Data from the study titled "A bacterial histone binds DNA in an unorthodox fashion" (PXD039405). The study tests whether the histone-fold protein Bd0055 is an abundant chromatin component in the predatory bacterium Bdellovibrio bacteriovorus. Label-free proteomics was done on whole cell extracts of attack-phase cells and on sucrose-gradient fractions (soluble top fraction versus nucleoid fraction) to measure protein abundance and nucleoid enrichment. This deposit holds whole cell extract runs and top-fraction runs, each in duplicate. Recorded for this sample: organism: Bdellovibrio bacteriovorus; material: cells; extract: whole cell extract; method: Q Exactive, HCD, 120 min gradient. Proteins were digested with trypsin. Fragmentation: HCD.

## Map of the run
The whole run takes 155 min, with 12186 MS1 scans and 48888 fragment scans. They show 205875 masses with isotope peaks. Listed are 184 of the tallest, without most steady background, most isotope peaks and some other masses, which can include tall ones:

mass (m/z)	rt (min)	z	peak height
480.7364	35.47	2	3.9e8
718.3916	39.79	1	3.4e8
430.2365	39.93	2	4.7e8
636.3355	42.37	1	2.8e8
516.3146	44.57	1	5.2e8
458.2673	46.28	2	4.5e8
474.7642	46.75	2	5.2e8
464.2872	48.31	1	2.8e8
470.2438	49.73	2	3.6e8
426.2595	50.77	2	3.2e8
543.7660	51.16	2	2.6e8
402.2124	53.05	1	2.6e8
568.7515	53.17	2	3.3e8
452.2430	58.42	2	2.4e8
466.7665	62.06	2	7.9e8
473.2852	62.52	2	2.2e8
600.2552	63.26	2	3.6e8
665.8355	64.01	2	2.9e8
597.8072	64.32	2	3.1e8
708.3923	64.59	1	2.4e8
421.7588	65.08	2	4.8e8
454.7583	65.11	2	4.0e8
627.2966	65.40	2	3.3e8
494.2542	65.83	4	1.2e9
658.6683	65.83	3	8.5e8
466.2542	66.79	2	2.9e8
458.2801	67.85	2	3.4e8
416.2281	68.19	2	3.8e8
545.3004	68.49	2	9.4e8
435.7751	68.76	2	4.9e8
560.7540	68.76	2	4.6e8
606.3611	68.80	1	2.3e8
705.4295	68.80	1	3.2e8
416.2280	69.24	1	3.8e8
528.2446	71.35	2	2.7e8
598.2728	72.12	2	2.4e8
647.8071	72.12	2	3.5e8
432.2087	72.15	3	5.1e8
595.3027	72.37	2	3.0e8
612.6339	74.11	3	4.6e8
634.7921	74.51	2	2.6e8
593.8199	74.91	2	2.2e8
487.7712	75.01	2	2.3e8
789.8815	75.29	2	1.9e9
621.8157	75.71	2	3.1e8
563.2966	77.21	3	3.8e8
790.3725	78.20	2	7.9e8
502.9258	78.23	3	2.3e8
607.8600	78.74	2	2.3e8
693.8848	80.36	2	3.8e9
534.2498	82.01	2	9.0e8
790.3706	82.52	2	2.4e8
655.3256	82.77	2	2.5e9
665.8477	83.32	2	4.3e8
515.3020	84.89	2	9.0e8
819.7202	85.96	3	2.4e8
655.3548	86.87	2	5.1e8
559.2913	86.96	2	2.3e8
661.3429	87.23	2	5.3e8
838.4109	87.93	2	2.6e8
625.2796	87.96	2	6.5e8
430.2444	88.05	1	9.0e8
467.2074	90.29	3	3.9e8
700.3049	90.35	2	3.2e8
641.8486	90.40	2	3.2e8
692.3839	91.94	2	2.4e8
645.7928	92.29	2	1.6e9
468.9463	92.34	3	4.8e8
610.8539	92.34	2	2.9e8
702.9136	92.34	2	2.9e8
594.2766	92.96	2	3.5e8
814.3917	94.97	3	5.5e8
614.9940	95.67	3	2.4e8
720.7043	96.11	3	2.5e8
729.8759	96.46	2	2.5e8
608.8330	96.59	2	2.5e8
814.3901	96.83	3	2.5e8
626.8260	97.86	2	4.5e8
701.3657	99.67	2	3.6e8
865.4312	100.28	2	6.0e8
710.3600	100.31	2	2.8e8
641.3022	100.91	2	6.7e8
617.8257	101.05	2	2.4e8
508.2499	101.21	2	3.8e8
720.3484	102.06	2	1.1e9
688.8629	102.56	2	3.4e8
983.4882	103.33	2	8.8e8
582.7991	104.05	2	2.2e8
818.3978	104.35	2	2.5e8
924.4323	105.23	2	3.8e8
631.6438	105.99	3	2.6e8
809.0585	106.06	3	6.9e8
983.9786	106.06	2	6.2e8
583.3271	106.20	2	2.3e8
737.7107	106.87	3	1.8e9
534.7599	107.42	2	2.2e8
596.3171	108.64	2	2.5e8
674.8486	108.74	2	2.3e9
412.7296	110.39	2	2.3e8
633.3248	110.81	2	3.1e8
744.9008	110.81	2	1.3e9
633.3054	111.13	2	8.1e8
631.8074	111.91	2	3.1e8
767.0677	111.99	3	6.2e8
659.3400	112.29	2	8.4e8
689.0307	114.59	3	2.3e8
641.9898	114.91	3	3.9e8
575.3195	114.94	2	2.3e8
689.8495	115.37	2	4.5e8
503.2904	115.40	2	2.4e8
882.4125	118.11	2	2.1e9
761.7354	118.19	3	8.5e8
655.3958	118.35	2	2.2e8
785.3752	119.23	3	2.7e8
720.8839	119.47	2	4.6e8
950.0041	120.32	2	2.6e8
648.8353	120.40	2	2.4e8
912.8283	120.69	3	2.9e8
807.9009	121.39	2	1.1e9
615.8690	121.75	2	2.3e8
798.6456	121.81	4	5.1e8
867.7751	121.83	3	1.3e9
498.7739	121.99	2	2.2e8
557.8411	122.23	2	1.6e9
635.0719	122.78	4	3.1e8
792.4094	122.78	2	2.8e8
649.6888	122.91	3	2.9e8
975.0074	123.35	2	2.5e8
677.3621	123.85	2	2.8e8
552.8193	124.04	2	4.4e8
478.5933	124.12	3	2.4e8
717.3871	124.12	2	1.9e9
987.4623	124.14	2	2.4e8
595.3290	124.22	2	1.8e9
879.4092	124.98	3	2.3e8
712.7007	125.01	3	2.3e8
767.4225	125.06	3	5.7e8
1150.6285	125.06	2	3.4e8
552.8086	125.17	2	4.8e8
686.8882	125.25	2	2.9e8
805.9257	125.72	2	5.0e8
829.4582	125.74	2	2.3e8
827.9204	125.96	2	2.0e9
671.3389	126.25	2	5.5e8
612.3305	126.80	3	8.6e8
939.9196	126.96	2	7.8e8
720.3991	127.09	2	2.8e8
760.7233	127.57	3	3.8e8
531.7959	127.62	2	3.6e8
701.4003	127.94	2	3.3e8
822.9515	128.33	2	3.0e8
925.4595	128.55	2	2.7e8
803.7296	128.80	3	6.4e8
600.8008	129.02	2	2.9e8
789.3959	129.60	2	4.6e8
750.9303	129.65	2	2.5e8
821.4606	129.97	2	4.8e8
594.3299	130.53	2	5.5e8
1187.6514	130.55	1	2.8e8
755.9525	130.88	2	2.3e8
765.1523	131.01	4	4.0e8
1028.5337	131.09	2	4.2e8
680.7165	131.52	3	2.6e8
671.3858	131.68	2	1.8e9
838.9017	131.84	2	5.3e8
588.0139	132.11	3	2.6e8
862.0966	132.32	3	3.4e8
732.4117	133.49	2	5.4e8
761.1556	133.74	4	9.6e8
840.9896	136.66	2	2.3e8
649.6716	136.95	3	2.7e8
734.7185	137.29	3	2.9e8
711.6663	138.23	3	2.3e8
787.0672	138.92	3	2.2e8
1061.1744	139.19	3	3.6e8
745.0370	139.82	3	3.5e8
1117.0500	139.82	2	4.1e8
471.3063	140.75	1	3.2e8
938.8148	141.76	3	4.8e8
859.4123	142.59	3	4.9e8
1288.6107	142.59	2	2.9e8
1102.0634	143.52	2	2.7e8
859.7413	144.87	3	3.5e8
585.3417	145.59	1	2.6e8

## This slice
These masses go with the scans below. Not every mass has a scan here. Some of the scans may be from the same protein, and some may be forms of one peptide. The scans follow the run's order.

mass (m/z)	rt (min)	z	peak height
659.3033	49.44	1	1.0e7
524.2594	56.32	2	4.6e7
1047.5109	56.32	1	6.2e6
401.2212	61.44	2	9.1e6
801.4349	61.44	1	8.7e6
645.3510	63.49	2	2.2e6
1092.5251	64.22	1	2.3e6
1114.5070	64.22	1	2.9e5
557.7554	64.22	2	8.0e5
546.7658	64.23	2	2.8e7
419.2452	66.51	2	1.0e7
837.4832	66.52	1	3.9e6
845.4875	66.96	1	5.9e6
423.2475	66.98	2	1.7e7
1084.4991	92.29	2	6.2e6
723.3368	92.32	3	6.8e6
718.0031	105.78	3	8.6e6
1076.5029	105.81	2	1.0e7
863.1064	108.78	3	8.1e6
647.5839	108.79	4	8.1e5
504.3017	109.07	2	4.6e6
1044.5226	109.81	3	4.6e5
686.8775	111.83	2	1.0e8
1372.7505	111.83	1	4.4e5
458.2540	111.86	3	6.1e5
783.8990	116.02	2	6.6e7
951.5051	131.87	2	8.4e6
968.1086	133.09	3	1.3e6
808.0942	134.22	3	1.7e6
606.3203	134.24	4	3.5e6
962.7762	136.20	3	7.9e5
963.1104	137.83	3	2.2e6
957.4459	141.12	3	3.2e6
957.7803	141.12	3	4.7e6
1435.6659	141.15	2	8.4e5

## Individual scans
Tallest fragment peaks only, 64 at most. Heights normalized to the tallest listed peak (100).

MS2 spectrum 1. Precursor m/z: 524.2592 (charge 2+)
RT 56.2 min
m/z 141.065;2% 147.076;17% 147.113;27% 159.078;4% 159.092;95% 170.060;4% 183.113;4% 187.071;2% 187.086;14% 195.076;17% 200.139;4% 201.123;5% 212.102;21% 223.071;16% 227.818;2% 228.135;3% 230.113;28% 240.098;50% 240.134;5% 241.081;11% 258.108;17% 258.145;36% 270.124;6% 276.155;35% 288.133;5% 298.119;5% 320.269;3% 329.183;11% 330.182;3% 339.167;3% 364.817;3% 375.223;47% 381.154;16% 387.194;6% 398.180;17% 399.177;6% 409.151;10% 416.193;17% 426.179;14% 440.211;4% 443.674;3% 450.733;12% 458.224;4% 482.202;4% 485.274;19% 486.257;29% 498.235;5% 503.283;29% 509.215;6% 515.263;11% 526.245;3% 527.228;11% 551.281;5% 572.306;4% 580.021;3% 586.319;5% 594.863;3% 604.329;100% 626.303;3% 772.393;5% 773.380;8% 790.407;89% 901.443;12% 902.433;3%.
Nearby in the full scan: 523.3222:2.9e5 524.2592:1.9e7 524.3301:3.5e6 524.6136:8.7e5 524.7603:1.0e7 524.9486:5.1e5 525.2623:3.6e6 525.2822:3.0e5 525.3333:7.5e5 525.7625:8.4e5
Peptide candidates:
1) EQWTQVEK (prob. 99%)
Annotated peaks:
  147.11 y1
  159.09 W immonium
  200.14 internal QV-CO
  228.14 internal QV
  230.11 a2
  240.10 b2-H2O
  241.08 b2-NH3
  258.11 b2
  258.15 y2-H2O
  270.12 internal WT-H2O
  276.16 y2
  288.13 internal WT
  329.18 internal TQV
  375.22 y3
  387.19 y6-NH3++
  416.19 a3
  426.18 b3-H2O
  450.73 y7-H2O++
  458.22 internal TQVE
  485.27 y4-H2O
  486.26 y4-NH3
  503.28 y4
  515.26 internal WTQV
  527.23 b4-H2O
  586.32 y5-H2O
  604.33 y5
  772.39 y6-H2O
  773.38 y6-NH3
  790.41 y6
  901.44 y7-NH3

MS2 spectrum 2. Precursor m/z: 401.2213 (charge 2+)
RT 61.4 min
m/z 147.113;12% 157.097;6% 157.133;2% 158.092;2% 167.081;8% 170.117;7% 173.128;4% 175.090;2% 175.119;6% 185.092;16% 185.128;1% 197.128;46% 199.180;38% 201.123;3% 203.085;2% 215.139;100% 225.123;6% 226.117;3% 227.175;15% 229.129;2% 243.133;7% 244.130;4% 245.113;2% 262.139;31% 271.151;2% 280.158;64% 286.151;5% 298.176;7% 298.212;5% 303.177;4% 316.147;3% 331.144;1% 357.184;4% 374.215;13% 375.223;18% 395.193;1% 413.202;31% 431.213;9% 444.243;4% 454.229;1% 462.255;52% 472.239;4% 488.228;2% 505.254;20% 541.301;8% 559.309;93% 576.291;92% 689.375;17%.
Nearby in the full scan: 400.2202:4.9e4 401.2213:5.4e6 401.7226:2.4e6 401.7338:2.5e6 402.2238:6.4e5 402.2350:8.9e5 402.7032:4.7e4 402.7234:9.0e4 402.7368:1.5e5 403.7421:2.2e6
Peptide candidates:
1) EIPSLDK (prob. 99%)
Annotated peaks:
  147.11 y1
  157.10 internal PS-CO
  167.08 internal PS-H2O
  173.13 internal SL-CO
  185.09 internal PS
  201.12 internal SL
  215.14 a2
  225.12 b2-H2O
  243.13 b2
  244.13 y2-H2O
  245.11 y2-NH3
  262.14 y2
  271.15 y5-H2O++
  280.16 y5++
  298.18 internal IPS
  375.22 y3
  413.20 internal PSLD
  444.24 y4-H2O
  462.26 y4
  541.30 y5-H2O
  559.31 y5
Looks chimeric with: LLAMAGAR (2+, m/z 401.73): y1 175.12, b2 227.18, b3 298.21, y3 303.18, y4 374.22, y5 505.25, y6 576.29, y7 689.38

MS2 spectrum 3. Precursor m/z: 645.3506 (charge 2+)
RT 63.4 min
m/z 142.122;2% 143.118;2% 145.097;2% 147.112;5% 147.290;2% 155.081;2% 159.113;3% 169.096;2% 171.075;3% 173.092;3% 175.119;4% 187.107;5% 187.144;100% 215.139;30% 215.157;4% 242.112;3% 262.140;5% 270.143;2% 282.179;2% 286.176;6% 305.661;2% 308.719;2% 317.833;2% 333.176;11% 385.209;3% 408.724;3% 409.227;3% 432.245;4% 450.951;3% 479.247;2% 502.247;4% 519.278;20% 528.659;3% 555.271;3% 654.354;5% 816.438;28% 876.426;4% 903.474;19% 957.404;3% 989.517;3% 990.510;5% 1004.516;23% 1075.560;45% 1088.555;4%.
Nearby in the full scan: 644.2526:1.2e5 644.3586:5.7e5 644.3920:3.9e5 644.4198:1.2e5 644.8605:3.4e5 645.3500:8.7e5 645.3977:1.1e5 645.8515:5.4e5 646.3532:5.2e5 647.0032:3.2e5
Peptide candidates:
1) TIATSPTVSVGEK (prob. 99%)
Annotated peaks:
  145.10 internal AT-CO
  147.11 y1
  155.08 internal AT-H2O
  159.11 internal VS-CO
  169.10 internal VS-H2O
  173.09 internal AT
  187.11 internal VS
  187.14 a2
  215.14 b2
  286.18 b3
  333.18 y3
  385.21 internal SPTV
  408.72 y8++
  432.25 y4
  502.25 y5-NH3
  519.28 y5
  654.35 b7-H2O
  816.44 y8
  903.47 y9
  1004.52 y10
  1075.56 y11

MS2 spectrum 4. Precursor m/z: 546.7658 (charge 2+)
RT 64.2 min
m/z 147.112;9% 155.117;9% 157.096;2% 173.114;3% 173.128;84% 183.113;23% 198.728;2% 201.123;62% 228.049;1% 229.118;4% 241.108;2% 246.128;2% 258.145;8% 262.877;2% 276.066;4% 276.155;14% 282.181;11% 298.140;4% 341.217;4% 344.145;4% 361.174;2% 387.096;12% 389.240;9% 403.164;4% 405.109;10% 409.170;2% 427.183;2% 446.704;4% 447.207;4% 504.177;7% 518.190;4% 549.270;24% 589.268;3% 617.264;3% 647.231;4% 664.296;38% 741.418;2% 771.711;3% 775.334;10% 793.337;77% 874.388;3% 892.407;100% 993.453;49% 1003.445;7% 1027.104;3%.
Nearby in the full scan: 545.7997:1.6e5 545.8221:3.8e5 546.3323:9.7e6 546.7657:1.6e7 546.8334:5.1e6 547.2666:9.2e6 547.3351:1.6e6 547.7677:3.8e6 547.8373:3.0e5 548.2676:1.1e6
Peptide candidates:
1) VTVEDC(+57.02)LEK (prob. 99%)
Annotated peaks:
  147.11 y1
  173.13 a2
  183.11 b2-H2O
  201.12 b2
  229.12 internal VE
  258.15 y2-H2O
  276.07 internal DC(+57.02)
  276.16 y2
  282.18 b3-H2O
  344.15 internal VED
  387.10 internal EDC(+57.02)-H2O
  389.24 y3
  403.16 internal C(+57.02)LE
  405.11 internal EDC(+57.02)
  446.70 y7++
  447.21 y7++ 13C
  504.18 internal VEDC(+57.02)
  518.19 internal EDC(+57.02)L
  549.27 y4
  664.30 y5
  775.33 y6-H2O
  793.34 y6
  874.39 y7-H2O
  892.41 y7
  993.45 y8

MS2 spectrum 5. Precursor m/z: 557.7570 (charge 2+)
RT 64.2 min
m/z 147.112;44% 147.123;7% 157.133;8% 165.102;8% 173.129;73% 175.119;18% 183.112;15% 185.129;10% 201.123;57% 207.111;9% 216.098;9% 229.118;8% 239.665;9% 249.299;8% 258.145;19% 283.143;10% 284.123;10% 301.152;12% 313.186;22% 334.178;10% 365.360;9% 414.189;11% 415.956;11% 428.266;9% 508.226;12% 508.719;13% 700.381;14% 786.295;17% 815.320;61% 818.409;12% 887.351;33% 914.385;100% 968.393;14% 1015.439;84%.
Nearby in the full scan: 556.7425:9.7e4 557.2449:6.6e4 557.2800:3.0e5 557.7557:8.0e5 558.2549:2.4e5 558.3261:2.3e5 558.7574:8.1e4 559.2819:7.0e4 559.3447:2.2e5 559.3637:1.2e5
Relative to scan 4, the neutral mass is about 21.98 Da heavier. Shared peaks include that scan's b2 and y1. Moved by the same mass: that scan's y6 to 815.32, y7 to 914.39, y8 to 1015.44.
Peptide candidates:
1) VTVEDC(+57.02)LEK, carrying a sodium ion in place of a proton (+21.982 Da) at an undetermined site (prob. 90%)
Annotated peaks:
  147.11 y1
  173.13 a2
  183.11 b2-H2O
  201.12 b2
  258.15 y2-H2O
  508.23 y8++
  815.32 y6
  914.39 y7
  968.39 b8
  1015.44 y8

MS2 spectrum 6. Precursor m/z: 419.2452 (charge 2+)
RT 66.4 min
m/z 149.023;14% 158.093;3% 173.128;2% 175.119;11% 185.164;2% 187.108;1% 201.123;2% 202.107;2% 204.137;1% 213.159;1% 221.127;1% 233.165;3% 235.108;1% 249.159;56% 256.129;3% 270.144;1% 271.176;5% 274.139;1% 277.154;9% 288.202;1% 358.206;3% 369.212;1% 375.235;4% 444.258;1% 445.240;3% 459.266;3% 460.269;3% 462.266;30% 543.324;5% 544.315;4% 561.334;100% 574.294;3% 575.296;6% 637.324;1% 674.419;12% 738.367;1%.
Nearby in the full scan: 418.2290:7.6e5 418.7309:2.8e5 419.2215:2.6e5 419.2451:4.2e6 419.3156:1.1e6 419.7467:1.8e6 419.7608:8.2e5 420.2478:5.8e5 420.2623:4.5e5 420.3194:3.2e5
Peptide candidates:
1) YIVSSLR (prob. 98%)
Annotated peaks:
  158.09 y1-NH3
  173.13 internal SL-CO
  175.12 y1
  185.16 internal IV-CO
  187.11 internal VS
  201.12 internal SL
  213.16 internal IV
  249.16 a2
  256.13 internal VSS-H2O
  271.18 y2-NH3
  274.14 internal VSS
  277.15 b2
  288.20 y2
  375.24 y3
  444.26 y4-H2O
  445.24 b4-H2O
  462.27 y4
  543.32 y5-H2O
  561.33 y5
  674.42 y6

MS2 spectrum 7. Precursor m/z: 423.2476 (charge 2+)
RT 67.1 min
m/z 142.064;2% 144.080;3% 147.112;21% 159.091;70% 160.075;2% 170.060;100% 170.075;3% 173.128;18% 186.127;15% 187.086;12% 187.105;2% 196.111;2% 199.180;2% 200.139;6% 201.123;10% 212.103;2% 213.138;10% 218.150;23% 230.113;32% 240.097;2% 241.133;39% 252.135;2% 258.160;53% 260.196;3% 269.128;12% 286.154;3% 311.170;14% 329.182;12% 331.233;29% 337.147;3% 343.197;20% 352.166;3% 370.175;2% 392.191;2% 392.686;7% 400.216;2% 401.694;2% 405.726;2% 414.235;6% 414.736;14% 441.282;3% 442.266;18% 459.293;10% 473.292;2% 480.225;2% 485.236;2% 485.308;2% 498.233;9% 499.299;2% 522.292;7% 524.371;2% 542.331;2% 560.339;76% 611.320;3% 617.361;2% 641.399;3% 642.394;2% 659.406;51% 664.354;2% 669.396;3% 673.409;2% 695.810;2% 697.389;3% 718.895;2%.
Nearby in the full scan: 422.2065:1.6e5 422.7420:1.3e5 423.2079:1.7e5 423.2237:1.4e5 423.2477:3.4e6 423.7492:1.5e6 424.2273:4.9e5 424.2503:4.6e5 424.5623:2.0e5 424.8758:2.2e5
Peptide candidates:
1) WVTQLAK (prob. 99%)
Annotated peaks:
  147.11 y1
  159.09 W immonium
  200.14 y2-H2O
  201.12 y2-NH3
  212.10 internal TQ-H2O
  218.15 y2
  230.11 internal TQ
  258.16 a2
  286.15 b2
  311.17 internal VTQ-H2O
  329.18 internal VTQ
  331.23 y3
  343.20 internal TQL
  414.24 internal TQLA
  414.74 parent-NH3++
  441.28 y4-H2O
  442.27 y4-NH3
  459.29 y4
  498.23 b4-NH3
  542.33 y5-H2O
  560.34 y5
  611.32 b5-NH3
  641.40 y6-H2O
  659.41 y6

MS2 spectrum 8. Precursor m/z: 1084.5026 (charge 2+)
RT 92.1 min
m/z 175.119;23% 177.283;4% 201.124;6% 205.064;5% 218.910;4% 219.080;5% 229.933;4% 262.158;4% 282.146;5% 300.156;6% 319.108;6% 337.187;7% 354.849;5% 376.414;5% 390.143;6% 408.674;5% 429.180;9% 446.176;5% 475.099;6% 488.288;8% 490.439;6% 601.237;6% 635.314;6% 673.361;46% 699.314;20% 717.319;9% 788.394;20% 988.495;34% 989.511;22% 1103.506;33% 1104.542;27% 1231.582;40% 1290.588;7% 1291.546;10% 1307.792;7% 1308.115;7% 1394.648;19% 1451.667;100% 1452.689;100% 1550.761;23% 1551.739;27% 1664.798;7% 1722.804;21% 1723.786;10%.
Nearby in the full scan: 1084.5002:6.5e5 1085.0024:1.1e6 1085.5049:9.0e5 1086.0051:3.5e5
Peptide candidates:
1) EVAM(+15.99)GNVGYQDSLDANEAIR (prob. 99%)
Annotated peaks:
  175.12 y1
  201.12 a2
  205.06 internal M(+15.99)G
  219.08 internal AM(+15.99)
  282.15 b3-H2O
  300.16 b3
  319.11 internal M(+15.99)GN
  390.14 internal AM(+15.99)GN
  429.18 b4-H2O
  488.29 y4
  601.24 b6-NH3
  673.36 y6
  699.31 b7-H2O
  717.32 b7
  788.39 y7
  988.50 y9
  1231.58 y11
  1394.65 y12
  1451.67 y13
  1550.76 y14
  1664.80 y15

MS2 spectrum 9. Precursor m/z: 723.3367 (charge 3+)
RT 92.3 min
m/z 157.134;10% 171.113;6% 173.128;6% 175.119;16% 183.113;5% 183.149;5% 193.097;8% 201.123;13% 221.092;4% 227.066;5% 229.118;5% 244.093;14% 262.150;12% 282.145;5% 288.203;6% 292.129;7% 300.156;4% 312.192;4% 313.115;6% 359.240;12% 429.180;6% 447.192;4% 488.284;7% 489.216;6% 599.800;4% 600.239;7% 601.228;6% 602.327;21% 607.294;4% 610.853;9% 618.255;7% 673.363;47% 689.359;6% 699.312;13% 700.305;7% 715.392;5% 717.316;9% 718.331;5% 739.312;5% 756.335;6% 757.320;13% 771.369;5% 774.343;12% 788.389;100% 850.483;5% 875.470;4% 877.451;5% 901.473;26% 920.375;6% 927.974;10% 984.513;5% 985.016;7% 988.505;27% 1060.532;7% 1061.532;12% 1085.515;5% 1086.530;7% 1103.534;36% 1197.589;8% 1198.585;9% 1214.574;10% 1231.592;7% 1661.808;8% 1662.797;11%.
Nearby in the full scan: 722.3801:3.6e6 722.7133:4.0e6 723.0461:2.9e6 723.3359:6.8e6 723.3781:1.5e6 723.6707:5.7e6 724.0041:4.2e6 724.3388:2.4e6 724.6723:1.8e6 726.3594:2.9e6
Same neutral mass as scan 8, in a different charge state and at about the same time. Recurring here: that scan's b3, b7, y1, y4, y6, y7, y9 and y11.
Peptide candidates:
1) EVAM(+15.99)GNVGYQDSLDANEAIR (prob. 99%)
Annotated peaks:
  171.11 internal VA
  175.12 y1
  193.10 internal GY-CO
  201.12 a2
  221.09 internal GY
  229.12 b2
  244.09 internal QD
  282.15 b3-H2O
  288.20 y2
  292.13 internal YQ
  300.16 b3
  359.24 y3
  429.18 b4-H2O
  447.19 b4
  488.28 y4
  600.24 b6-H2O
  601.23 b6-NH3
  602.33 y5
  607.29 y11-H2O++
  618.26 b6
  673.36 y6
  699.31 b7-H2O
  717.32 b7
  756.34 b8-H2O
  757.32 b8-NH3
  771.37 y7-NH3
  774.34 b8
  788.39 y7
  901.47 y8
  920.38 b9-NH3
  988.51 y9
  1085.52 y10-H2O
  1103.53 y10
  1214.57 y11-NH3
  1231.59 y11

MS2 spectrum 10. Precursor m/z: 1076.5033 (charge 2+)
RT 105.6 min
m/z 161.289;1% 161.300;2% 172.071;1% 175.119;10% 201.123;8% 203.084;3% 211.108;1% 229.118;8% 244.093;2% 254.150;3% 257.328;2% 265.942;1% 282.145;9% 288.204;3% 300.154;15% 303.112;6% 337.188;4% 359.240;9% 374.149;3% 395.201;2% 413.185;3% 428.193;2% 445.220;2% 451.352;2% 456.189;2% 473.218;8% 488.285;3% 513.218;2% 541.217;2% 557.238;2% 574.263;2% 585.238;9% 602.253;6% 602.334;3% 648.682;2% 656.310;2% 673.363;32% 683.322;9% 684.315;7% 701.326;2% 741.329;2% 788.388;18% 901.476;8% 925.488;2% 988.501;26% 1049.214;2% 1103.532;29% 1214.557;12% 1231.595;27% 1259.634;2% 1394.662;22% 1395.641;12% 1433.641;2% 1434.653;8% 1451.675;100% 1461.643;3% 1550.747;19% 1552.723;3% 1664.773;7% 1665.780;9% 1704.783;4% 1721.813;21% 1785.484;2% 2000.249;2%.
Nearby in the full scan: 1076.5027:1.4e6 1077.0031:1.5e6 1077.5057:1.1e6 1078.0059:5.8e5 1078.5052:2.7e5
Against scan 9, this peptide measures about 16.00 Da lighter. Recurring here: that scan's y4, y5, y6, y7, y8, y9, y10 and y11. Moved by the same mass: scan 9's b6 to 602.25, b7 to 701.33.
Peptide candidates:
1) EVAMGNVGYQDSLDANEAIR (prob. 99%)
Annotated peaks:
  172.07 internal GN
  175.12 y1
  201.12 a2
  203.08 internal AM
  211.11 b2-H2O
  229.12 b2
  244.09 internal QD
  282.15 b3-H2O
  288.20 y2
  300.15 b3
  303.11 internal MGN
  359.24 y3
  374.15 internal AMGN
  413.19 b4-H2O
  488.29 y4
  574.26 a6
  585.24 b6-NH3
  602.25 b6
  602.33 y5
  673.36 y6
  683.32 b7-H2O
  684.32 b7-NH3
  701.33 b7
  741.33 b8-NH3
  788.39 y7
  901.48 y8
  988.50 y9
  1103.53 y10
  1214.56 y11-NH3
  1231.60 y11
  1394.66 y12
  1433.64 y13-H2O
  1434.65 y13-NH3
  1451.68 y13
  1461.64 b14-H2O
  1550.75 y14
  1664.77 y15
  1665.78 y15 13C
  1704.78 y16-NH3
  1721.81 y16

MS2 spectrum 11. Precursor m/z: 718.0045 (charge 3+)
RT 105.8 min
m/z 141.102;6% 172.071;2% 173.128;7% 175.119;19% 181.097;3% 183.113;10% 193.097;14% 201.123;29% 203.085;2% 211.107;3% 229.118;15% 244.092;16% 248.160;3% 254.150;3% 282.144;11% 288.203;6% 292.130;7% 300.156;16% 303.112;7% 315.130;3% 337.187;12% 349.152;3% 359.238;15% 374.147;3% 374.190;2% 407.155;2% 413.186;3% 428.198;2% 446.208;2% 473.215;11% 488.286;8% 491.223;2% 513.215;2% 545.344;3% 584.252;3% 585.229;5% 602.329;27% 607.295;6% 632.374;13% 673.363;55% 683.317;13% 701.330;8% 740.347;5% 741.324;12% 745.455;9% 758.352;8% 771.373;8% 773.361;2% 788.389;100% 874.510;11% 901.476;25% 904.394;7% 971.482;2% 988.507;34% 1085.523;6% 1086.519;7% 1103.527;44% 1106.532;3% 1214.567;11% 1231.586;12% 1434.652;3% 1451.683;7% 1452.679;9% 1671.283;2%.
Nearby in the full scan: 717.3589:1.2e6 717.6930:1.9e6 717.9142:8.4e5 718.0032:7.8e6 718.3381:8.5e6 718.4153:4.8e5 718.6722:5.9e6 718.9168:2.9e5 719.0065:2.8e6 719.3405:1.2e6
The same neutral mass as scan 10, in a different charge state and at about the same time. The peaks in common include scan 10's y5, y6, y7, y8, y9, y10, y11 and y13.
Peptide candidates:
1) EVAMGNVGYQDSLDANEAIR (prob. 99%)
Annotated peaks:
  172.07 internal GN
  175.12 y1
  201.12 a2
  203.09 internal AM
  211.11 b2-H2O
  229.12 b2
  244.09 internal QD
  282.14 b3-H2O
  288.20 y2
  292.13 internal YQ
  300.16 b3
  303.11 internal MGN
  315.13 internal ANE
  337.19 y6++
  349.15 internal GYQ
  359.24 y3
  407.16 internal YQD
  413.19 b4-H2O
  488.29 y4
  584.25 b6-H2O
  585.23 b6-NH3
  602.33 y5
  607.30 y11-H2O++
  673.36 y6
  683.32 b7-H2O
  701.33 b7
  740.35 b8-H2O
  741.32 b8-NH3
  758.35 b8
  771.37 y7-NH3
  788.39 y7
  901.48 y8
  904.39 b9-NH3
  971.48 y9-NH3
  988.51 y9
  1085.52 y10-H2O
  1086.52 y10-NH3
  1103.53 y10
  1214.57 y11-NH3
  1231.59 y11
  1434.65 y13-NH3
  1451.68 y13
  1452.68 y13 13C

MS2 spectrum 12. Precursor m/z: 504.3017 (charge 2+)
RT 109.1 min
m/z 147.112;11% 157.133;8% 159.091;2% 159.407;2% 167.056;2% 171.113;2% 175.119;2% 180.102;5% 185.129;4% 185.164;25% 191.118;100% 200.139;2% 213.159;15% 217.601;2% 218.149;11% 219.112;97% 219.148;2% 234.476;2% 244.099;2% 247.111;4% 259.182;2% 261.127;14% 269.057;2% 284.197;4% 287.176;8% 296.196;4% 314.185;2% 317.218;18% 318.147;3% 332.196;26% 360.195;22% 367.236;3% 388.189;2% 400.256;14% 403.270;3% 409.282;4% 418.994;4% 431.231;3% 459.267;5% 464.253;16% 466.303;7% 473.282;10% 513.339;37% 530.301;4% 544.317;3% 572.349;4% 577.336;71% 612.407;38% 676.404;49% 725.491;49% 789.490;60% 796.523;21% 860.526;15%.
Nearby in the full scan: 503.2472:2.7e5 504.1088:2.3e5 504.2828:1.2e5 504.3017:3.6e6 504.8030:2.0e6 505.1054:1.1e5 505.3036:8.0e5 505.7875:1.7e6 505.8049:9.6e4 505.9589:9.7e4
Peptide candidates:
1) FALVLM(+15.99)VAK (prob. 99%)
Annotated peaks:
  147.11 y1
  157.13 internal AL-CO
  171.11 internal VA
  185.13 internal AL
  185.16 internal LV-CO
  191.12 a2
  200.14 y2-H2O
  213.16 internal LV
  218.15 y2
  219.11 b2
  247.11 internal M(+15.99)V
  261.13 internal LM(+15.99)
  284.20 internal ALV
  314.19 b3-H2O
  317.22 y3
  318.15 internal M(+15.99)VA
  332.20 b3
  360.20 internal VLM(+15.99)
  400.26 y4-CH4SO
  431.23 internal LM(+15.99)VA
  464.25 y4
  473.28 internal LVLM(+15.99)
  513.34 y5-CH4SO
  577.34 y5
  612.41 y6-CH4SO
  676.40 y6
  725.49 y7-CH4SO
  789.49 y7
  796.52 y8-CH4SO
  860.53 y8

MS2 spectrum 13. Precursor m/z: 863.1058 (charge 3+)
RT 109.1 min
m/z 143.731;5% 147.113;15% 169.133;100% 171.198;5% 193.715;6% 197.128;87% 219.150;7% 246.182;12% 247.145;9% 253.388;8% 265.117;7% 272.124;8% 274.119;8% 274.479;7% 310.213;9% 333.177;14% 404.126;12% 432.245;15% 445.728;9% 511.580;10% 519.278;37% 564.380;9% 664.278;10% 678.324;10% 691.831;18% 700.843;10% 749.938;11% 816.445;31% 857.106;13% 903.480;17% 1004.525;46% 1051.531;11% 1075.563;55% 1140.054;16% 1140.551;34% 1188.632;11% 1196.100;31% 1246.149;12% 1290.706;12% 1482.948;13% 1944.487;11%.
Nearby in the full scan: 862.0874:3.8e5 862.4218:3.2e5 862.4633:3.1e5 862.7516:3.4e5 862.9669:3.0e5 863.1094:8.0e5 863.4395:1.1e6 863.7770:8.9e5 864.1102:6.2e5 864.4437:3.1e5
Against scan 3, the neutral mass is about 1297.61 Da heavier. Shared peaks include that scan's y1, y3, y4, y5, y8, y9, y10 and y11.
Peptide candidates:
1) PVIC(+57.02)QDFITSHTIATSPTVSVGEK (prob. 90%)
Annotated peaks:
  147.11 y1
  169.13 a2
  197.13 b2
  310.21 b3
  333.18 y3
  404.13 internal C(+57.02)QD
  432.25 y4
  519.28 y5
  691.83 b12-NH3++
  816.45 y8
  857.11 parent-H2O+++
  903.48 y9
  1004.53 y10
  1075.56 y11
  1196.10 y22++

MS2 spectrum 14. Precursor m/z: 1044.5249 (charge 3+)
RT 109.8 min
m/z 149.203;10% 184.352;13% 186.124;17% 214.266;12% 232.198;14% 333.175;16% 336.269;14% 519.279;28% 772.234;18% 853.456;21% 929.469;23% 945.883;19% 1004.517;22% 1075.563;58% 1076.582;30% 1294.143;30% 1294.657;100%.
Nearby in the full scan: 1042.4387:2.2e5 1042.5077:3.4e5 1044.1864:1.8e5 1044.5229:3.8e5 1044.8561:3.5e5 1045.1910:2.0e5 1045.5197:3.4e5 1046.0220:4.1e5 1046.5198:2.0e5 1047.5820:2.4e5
Peptide candidates:
1) WGDGKPVIC(+57.02)QDFITSHTIATSPTVSVGEK isolated at M+1 (prob. 60%)
2) other (prob. 40%)
Annotated peaks:
  186.12 internal GK
  333.18 y3
  519.28 y5
  853.46 b8
  929.47 y18-NH3++
  1004.52 y10
  1075.56 y11
  1294.14 y24++

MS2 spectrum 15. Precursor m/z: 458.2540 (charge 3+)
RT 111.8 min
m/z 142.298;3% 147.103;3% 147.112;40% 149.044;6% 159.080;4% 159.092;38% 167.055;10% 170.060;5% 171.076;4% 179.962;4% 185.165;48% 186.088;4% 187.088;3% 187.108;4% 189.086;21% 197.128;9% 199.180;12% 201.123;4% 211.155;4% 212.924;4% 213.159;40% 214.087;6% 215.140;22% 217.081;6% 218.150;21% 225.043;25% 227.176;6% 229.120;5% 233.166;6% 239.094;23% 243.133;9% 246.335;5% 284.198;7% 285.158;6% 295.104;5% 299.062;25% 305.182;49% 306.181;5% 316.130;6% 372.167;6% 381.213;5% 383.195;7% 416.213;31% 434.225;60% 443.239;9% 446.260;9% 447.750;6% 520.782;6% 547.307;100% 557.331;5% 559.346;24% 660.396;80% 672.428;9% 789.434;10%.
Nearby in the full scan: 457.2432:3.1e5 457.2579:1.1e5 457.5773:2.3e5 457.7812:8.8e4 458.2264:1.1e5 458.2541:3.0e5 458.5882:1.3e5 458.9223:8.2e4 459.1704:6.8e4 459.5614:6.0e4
Peptide candidates:
1) IVANWEIIESAK (prob. 99%)
Annotated peaks:
  147.11 y1
  159.09 W immonium
  185.17 a2
  186.09 internal AN
  189.09 internal ES-CO
  199.18 internal II-CO
  201.12 y2-NH3
  213.16 b2
  215.14 internal EI-CO
  217.08 internal ES
  218.15 y2
  227.18 internal II
  243.13 internal EI
  284.20 b3
  305.18 y3
  316.13 internal WE
  372.17 internal ANW
  381.21 b4-NH3
  416.21 y4-H2O
  434.23 y4
  547.31 y5
  660.40 y6
  789.43 y7

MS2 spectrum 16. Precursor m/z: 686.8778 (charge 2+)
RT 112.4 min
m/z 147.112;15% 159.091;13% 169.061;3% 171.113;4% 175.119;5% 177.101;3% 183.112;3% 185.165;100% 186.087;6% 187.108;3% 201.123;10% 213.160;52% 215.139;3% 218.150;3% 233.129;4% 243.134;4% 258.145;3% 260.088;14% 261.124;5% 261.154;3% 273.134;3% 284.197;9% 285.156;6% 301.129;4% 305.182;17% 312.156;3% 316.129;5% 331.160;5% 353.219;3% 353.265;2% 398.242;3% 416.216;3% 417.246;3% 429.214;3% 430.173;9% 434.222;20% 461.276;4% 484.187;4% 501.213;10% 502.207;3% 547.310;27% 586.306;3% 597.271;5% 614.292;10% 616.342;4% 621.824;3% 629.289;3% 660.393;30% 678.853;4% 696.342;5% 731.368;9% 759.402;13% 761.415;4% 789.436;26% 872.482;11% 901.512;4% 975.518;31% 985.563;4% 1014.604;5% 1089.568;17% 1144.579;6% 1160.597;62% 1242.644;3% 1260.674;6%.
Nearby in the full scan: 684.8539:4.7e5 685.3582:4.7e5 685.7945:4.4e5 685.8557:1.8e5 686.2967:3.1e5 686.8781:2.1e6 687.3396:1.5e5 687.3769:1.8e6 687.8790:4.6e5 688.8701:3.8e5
Same neutral mass as scan 15, at another charge. Shared peaks include that scan's b3, y1, y2, y3, y4, y5, y6 and y7.
Peptide candidates:
1) IVANWEIIESAK (prob. 99%)
Annotated peaks:
  147.11 y1
  159.09 W immonium
  171.11 internal VA
  185.17 a2
  186.09 internal AN
  201.12 y2-NH3
  213.16 b2
  215.14 internal EI-CO
  218.15 y2
  243.13 internal EI
  273.13 internal NW-CO
  284.20 b3
  285.16 internal VAN
  301.13 internal NW
  305.18 y3
  316.13 internal WE
  398.24 b4
  416.22 y4-H2O
  429.21 internal WEI
  430.17 internal NWE
  434.22 y4
  501.21 internal ANWE
  547.31 y5
  621.82 y11-NH3++
  660.39 y6
  696.34 b6-NH3
  789.44 y7
  975.52 y8
  1089.57 y9
  1160.60 y10
  1242.64 y11-NH3

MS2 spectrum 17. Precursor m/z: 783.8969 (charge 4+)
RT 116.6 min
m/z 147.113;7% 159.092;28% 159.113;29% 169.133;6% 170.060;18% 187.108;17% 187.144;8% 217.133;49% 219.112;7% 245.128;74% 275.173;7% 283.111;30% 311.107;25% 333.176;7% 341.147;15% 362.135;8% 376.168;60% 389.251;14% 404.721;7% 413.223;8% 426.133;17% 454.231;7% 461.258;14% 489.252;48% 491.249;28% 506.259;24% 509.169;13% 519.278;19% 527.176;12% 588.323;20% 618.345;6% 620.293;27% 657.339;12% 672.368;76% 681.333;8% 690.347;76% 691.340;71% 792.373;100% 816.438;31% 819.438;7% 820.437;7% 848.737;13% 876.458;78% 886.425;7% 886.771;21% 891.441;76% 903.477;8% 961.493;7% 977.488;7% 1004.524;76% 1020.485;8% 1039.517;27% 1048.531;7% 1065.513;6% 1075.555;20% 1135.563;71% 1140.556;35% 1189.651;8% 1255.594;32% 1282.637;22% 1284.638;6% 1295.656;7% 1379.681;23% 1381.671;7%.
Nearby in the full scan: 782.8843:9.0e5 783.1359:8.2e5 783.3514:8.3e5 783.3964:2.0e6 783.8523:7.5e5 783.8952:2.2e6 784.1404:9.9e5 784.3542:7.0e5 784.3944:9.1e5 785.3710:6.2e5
Peptide candidates:
1) WGDGKPVIC(+57.02)QDFITSHTIATSPTVSVGEK isolated at M+2 (prob. 90%)
Annotated peaks:
  147.11 y1
  159.09 W immonium
  333.18 y3
  519.28 y5
  618.35 y6
  816.44 y8
  903.48 y9
  1004.52 y10
  1075.56 y11

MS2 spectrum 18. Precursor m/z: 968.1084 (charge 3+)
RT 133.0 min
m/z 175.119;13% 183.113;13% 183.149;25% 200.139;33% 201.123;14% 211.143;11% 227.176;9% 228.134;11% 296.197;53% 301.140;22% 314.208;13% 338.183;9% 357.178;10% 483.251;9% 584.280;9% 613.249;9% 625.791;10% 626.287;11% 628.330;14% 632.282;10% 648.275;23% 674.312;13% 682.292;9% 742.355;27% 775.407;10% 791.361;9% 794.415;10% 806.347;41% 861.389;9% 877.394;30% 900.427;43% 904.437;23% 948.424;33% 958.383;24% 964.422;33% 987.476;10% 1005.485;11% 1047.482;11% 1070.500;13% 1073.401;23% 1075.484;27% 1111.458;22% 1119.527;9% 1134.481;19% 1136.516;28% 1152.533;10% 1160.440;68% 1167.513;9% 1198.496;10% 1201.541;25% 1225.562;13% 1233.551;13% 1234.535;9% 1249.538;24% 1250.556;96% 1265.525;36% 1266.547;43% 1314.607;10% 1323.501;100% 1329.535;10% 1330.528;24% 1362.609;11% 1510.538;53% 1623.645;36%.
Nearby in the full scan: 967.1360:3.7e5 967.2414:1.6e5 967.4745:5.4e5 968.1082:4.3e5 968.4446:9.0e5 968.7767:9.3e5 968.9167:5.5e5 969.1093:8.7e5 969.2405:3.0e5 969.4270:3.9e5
Peptide candidates:
1) IGISQEFETMNPLIMSM(+15.99)SASAYM(+15.99)YR (prob. 98%)
Annotated peaks:
  175.12 y1
  338.18 y2
  584.28 y4-CH4SO
  628.33 b6
  648.28 y4
  742.36 y6-CH4SO
  775.41 b7
  806.35 y6
  877.39 y7
  900.43 y8-CH4SO
  904.44 b8
  964.42 y8
  987.48 b9-H2O
  1005.49 b9
  1111.46 y9
  1134.48 y10-CH4SO
  1136.52 b10
  1198.50 y10
  1233.55 b11-NH3
  1250.56 b11
  1265.53 y11-CH4SO
  1266.55 y21++
  1329.54 y11

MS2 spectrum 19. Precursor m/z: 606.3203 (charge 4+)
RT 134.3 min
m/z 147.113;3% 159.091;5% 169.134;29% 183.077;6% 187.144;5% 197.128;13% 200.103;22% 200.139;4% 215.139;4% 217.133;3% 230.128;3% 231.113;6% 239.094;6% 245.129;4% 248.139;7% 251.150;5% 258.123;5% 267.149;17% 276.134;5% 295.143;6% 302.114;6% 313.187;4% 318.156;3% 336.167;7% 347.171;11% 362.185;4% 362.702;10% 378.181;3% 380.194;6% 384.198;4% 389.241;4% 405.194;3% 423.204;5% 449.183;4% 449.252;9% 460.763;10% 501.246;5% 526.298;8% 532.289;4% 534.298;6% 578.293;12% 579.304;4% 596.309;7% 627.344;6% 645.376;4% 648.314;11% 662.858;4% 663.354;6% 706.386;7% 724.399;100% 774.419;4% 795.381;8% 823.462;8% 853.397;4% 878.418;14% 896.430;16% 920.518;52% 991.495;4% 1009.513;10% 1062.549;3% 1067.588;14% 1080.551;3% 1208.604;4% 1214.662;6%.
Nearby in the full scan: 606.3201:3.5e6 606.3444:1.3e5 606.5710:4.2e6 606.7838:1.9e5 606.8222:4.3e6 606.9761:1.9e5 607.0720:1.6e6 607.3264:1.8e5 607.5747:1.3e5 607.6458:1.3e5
Peptide candidates:
1) AKWDFFTLAQFFPVPTHLEK (prob. 99%)
Annotated peaks:
  147.11 y1
  159.09 W immonium
  169.13 internal PV-CO
  187.14 internal TL-CO
  197.13 internal PV
  200.10 internal AQ
  200.14 b2
  215.14 internal TL
  217.13 internal FP-CO
  245.13 internal FP
  248.14 internal QF-CO
  251.15 internal HL
  267.15 internal FF-CO
  276.13 internal QF
  295.14 internal FF
  302.11 internal WD
  313.19 internal LAQ
  318.16 internal PTH-H2O
  336.17 internal PTH
  347.17 internal AQF
  362.19 internal HLE-H2O
  362.70 y6++
  380.19 internal HLE
  389.24 y3
  423.20 internal QFF
  449.18 internal WDF
  449.25 internal PTHL
  460.76 y8++
  501.25 b4
  526.30 y4
  532.29 internal PVPTH
  534.30 y9++
  578.29 internal PTHLE
  627.34 y5
  645.38 internal PVPTHL
  648.31 b5
  662.86 y11-H2O++
  663.35 y11-H2O++ 13C
  706.39 y6-H2O
  724.40 y6
  795.38 b6
  823.46 y7
  878.42 b7-H2O
  896.43 b7
  920.52 y8
  991.50 b8-H2O
  1009.51 b8
  1062.55 b9-H2O
  1067.59 y9
  1080.55 b9
  1208.60 b10
  1214.66 y10

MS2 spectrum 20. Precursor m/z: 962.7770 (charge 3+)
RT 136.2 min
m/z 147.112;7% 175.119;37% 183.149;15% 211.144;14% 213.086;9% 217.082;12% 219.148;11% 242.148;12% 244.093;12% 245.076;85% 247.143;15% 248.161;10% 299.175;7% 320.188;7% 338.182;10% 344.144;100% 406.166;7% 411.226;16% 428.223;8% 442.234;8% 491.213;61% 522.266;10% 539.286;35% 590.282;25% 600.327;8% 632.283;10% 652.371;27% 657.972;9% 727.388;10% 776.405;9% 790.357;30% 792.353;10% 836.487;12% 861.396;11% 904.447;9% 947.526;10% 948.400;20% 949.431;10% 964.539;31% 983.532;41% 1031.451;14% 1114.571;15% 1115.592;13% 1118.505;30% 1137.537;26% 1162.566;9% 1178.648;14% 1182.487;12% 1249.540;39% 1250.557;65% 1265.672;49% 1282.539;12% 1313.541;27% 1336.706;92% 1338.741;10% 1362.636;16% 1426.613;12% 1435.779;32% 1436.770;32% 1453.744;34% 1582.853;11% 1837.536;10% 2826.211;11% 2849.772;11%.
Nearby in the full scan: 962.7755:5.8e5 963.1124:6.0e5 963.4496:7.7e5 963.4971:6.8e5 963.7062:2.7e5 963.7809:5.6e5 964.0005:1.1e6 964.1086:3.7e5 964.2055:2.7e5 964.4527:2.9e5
Relative to scan 18, the neutral mass is about 15.99 Da lighter. Recurring here: scan 18's b8, b11, y1 and y2. Shifted by that mass: that scan's y4 to 632.28, y6 to 790.36, y7 to 861.40, y10 to 1182.49, y11 to 1313.54.
Peptide candidates:
1) IGISQEFETMNPLIMSM(+15.99)SASAYMYR (prob. 90%)
Annotated peaks:
  175.12 y1
  338.18 y2
  632.28 y4
  790.36 y6
  861.40 y7
  904.45 b8
  1118.51 b10-H2O
  1182.49 y10
  1249.54 y21-H2O++
  1250.56 b11
  1313.54 y11
  1426.61 y12
Looks chimeric with: DEVFVASDVQALIQYTK (2+, m/z 963.50): y1 147.11, b2 245.08, y2 248.16, b3 344.14, y3 411.23, b4 491.21, b5 590.28, y7 836.49, y8 964.54, y11 1265.67, y12 1336.71, y13 1435.78, y14 1582.85

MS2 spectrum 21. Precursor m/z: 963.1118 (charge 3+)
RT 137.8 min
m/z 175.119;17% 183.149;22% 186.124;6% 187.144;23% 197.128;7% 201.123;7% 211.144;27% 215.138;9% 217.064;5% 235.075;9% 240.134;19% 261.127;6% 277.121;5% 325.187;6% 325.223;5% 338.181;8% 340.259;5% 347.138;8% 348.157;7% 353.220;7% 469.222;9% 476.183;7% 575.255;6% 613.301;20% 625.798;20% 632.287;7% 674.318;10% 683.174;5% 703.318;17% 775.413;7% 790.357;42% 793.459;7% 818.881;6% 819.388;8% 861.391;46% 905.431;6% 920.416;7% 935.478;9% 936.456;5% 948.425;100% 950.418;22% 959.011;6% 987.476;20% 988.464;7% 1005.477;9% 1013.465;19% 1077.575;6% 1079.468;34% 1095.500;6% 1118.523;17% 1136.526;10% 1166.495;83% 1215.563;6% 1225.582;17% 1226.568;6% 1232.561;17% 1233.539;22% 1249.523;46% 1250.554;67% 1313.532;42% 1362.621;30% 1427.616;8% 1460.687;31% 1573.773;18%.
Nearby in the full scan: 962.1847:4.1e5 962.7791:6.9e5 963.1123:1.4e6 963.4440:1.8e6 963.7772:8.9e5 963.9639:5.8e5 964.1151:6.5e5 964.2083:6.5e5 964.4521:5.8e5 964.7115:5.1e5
Peptide candidates:
1) IGISQEFETMNPLIM(+15.99)SMSASAYMYR isolated at M+1 (prob. 99%)
Annotated peaks:
  175.12 y1
  183.15 internal PL-CO
  201.12 internal IS
  211.14 internal PL
  217.06 internal M(+15.99)S-H2O
  235.08 internal M(+15.99)S
  261.13 internal IM(+15.99)
  325.19 internal NPL
  338.18 y2
  347.14 internal TMN
  348.16 internal IM(+15.99)S
  353.22 b4-H2O
  469.22 y3
  476.18 internal ETMN
  632.29 y4
  703.32 y5
  790.36 y6
  818.88 y14++
  819.39 y14++ 13C
  861.39 y7
  948.43 y8
  987.48 b9-H2O
  988.46 b9-NH3
  1005.48 b9
  1079.47 y9
  1118.52 b10-H2O
  1136.53 b10
  1166.50 y10
  1232.56 b11-H2O
  1233.54 b11-NH3
  1249.52 y21-H2O++
  1250.55 b11
  1313.53 y11
  1362.62 y12-CH4SO
  1460.69 b13
  1573.77 b14

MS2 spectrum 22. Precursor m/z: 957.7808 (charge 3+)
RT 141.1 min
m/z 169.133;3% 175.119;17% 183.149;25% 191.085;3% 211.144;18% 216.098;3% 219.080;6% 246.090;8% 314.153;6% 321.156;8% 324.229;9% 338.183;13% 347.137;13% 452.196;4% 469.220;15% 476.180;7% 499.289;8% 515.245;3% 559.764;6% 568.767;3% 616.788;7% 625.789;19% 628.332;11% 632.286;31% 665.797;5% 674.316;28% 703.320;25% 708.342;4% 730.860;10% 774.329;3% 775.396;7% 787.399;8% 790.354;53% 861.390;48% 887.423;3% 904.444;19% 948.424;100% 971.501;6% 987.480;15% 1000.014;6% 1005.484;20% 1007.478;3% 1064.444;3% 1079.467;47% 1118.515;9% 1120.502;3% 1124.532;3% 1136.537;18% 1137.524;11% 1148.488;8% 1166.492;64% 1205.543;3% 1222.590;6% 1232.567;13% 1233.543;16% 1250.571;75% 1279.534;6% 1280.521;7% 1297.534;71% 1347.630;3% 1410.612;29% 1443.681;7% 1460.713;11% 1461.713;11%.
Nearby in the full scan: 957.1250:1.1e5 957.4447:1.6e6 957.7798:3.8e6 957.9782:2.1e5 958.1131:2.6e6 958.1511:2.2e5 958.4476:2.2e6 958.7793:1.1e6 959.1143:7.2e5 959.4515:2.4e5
Peptide candidates:
1) IGISQEFETMNPLIMSMSASAYMYR isolated at M+1 (prob. 99%)
Annotated peaks:
  175.12 y1
  183.15 internal PL-CO
  191.09 internal MS-CO
  211.14 internal PL
  216.10 internal SQ
  219.08 internal MS
  246.09 internal MN
  321.16 y2-NH3
  324.23 internal PLI
  338.18 y2
  347.14 internal TMN
  452.20 y3-NH3
  469.22 y3
  476.18 internal ETMN
  499.29 b5
  628.33 b6
  632.29 y4
  703.32 y5
  775.40 b7
  790.35 y6
  861.39 y7
  887.42 b8-NH3
  904.44 b8
  948.42 y8
  987.48 b9-H2O
  1005.48 b9
  1079.47 y9
  1118.52 b10-H2O
  1136.54 b10
  1148.49 y10-H2O
  1166.49 y10
  1232.57 b11-H2O
  1233.54 b11-NH3
  1250.57 b11
  1279.53 y11-H2O
  1280.52 y11-NH3
  1297.53 y11
  1347.63 b12
  1410.61 y12
  1443.68 b13-NH3
  1460.71 b13
  1461.71 b13 13C

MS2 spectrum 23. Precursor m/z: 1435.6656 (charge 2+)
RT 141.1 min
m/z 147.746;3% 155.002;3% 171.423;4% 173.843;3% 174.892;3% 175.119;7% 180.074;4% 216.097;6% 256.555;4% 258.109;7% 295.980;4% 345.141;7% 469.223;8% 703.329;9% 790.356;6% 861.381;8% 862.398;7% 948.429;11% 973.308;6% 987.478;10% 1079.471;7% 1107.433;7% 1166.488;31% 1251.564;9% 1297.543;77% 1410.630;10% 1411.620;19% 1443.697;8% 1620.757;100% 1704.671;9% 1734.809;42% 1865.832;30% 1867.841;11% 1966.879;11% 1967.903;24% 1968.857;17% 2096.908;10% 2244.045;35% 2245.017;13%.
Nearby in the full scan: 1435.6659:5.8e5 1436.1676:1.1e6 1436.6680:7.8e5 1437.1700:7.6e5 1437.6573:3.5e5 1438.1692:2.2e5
Against scan 20, this peptide measures about 15.99 Da lighter. Shared peaks include that scan's y1, y6 and y7. Moved by the same mass: that scan's y10 to 1166.49, y11 to 1297.54, y12 to 1410.63.
Peptide candidates:
1) IGISQEFETMNPLIMSMSASAYMYR (prob. 99%)
Annotated peaks:
  175.12 y1
  216.10 internal SQ
  258.11 internal QE
  345.14 internal SQE
  469.22 y3
  703.33 y5
  790.36 y6
  861.38 y7
  948.43 y8
  987.48 b9-H2O
  1079.47 y9
  1166.49 y10
  1297.54 y11
  1410.63 y12
  1443.70 b13-NH3
  1620.76 y14
  1734.81 y15
  1865.83 y16
  1966.88 y17

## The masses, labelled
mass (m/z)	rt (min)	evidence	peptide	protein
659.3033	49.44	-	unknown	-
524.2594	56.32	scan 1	EQWTQVEK	appA
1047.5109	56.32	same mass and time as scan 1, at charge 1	EQWTQVEK	appA
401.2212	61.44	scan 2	EIPSLDK	appA
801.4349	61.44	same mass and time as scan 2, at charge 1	EIPSLDK	appA
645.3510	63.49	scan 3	TIATSPTVSVGEK	appA
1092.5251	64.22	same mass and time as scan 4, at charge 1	VTVEDC(+57.02)LEK	rpoZ
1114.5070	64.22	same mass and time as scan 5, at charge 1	VTVEDC(+57.02)LEK + a sodium ion in place of a proton (+21.982 Da) (site open)	rpoZ
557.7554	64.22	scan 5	VTVEDC(+57.02)LEK + a sodium ion in place of a proton (+21.982 Da) (site open)	rpoZ
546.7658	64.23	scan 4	VTVEDC(+57.02)LEK	rpoZ
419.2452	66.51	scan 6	YIVSSLR	rpoZ
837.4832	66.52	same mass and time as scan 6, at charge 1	YIVSSLR	rpoZ
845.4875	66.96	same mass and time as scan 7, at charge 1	WVTQLAK	appA
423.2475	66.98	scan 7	WVTQLAK	appA
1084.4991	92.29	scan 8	EVAM(+15.99)GNVGYQDSLDANEAIR	rpoZ
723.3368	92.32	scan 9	EVAM(+15.99)GNVGYQDSLDANEAIR	rpoZ
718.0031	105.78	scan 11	EVAMGNVGYQDSLDANEAIR	rpoZ
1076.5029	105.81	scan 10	EVAMGNVGYQDSLDANEAIR	rpoZ
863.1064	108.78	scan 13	PVIC(+57.02)QDFITSHTIATSPTVSVGEK	appA
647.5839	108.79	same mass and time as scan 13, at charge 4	PVIC(+57.02)QDFITSHTIATSPTVSVGEK	appA
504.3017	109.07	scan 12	FALVLM(+15.99)VAK	rpoZ
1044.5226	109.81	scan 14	WGDGKPVIC(+57.02)QDFITSHTIATSPTVSVGEK isolated at M+1 (uncertain)	appA, if the peptide is right
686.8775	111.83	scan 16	IVANWEIIESAK	appA
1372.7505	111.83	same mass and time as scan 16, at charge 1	IVANWEIIESAK	appA
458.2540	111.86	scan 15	IVANWEIIESAK	appA
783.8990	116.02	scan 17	WGDGKPVIC(+57.02)QDFITSHTIATSPTVSVGEK isolated at M+2	appA
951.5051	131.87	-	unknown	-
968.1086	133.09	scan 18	IGISQEFETMNPLIMSM(+15.99)SASAYM(+15.99)YR	appA
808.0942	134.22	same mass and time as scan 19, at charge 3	AKWDFFTLAQFFPVPTHLEK	appA
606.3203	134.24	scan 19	AKWDFFTLAQFFPVPTHLEK	appA
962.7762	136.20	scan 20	IGISQEFETMNPLIMSM(+15.99)SASAYMYR	appA
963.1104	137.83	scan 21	IGISQEFETMNPLIM(+15.99)SMSASAYMYR isolated at M+1	appA
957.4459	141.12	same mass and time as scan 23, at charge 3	IGISQEFETMNPLIMSMSASAYMYR	appA
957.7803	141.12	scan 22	IGISQEFETMNPLIMSMSASAYMYR isolated at M+1	appA
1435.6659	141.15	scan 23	IGISQEFETMNPLIMSMSASAYMYR	appA

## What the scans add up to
- Scans 1, 2, 3, 7, 13, 15, 16, 17, 18, 19, 20, 21, 22 and 23: 9 peptides of ABC transporter, substrate binding protein (appA, Q6ML31). These scans cover residues 33-57, 72-85, 99-147 and 165-184 of its 564 residues. Scan 14 may belong here too.
- Scans 4, 5, 6, 8, 9, 10, 11 and 12: 4 peptides of DNA-directed RNA polymerase subunit omega (rpoZ, Q6MMQ7). These scans cover residues 4-12, 17-25 and 45-71 of its 79 residues.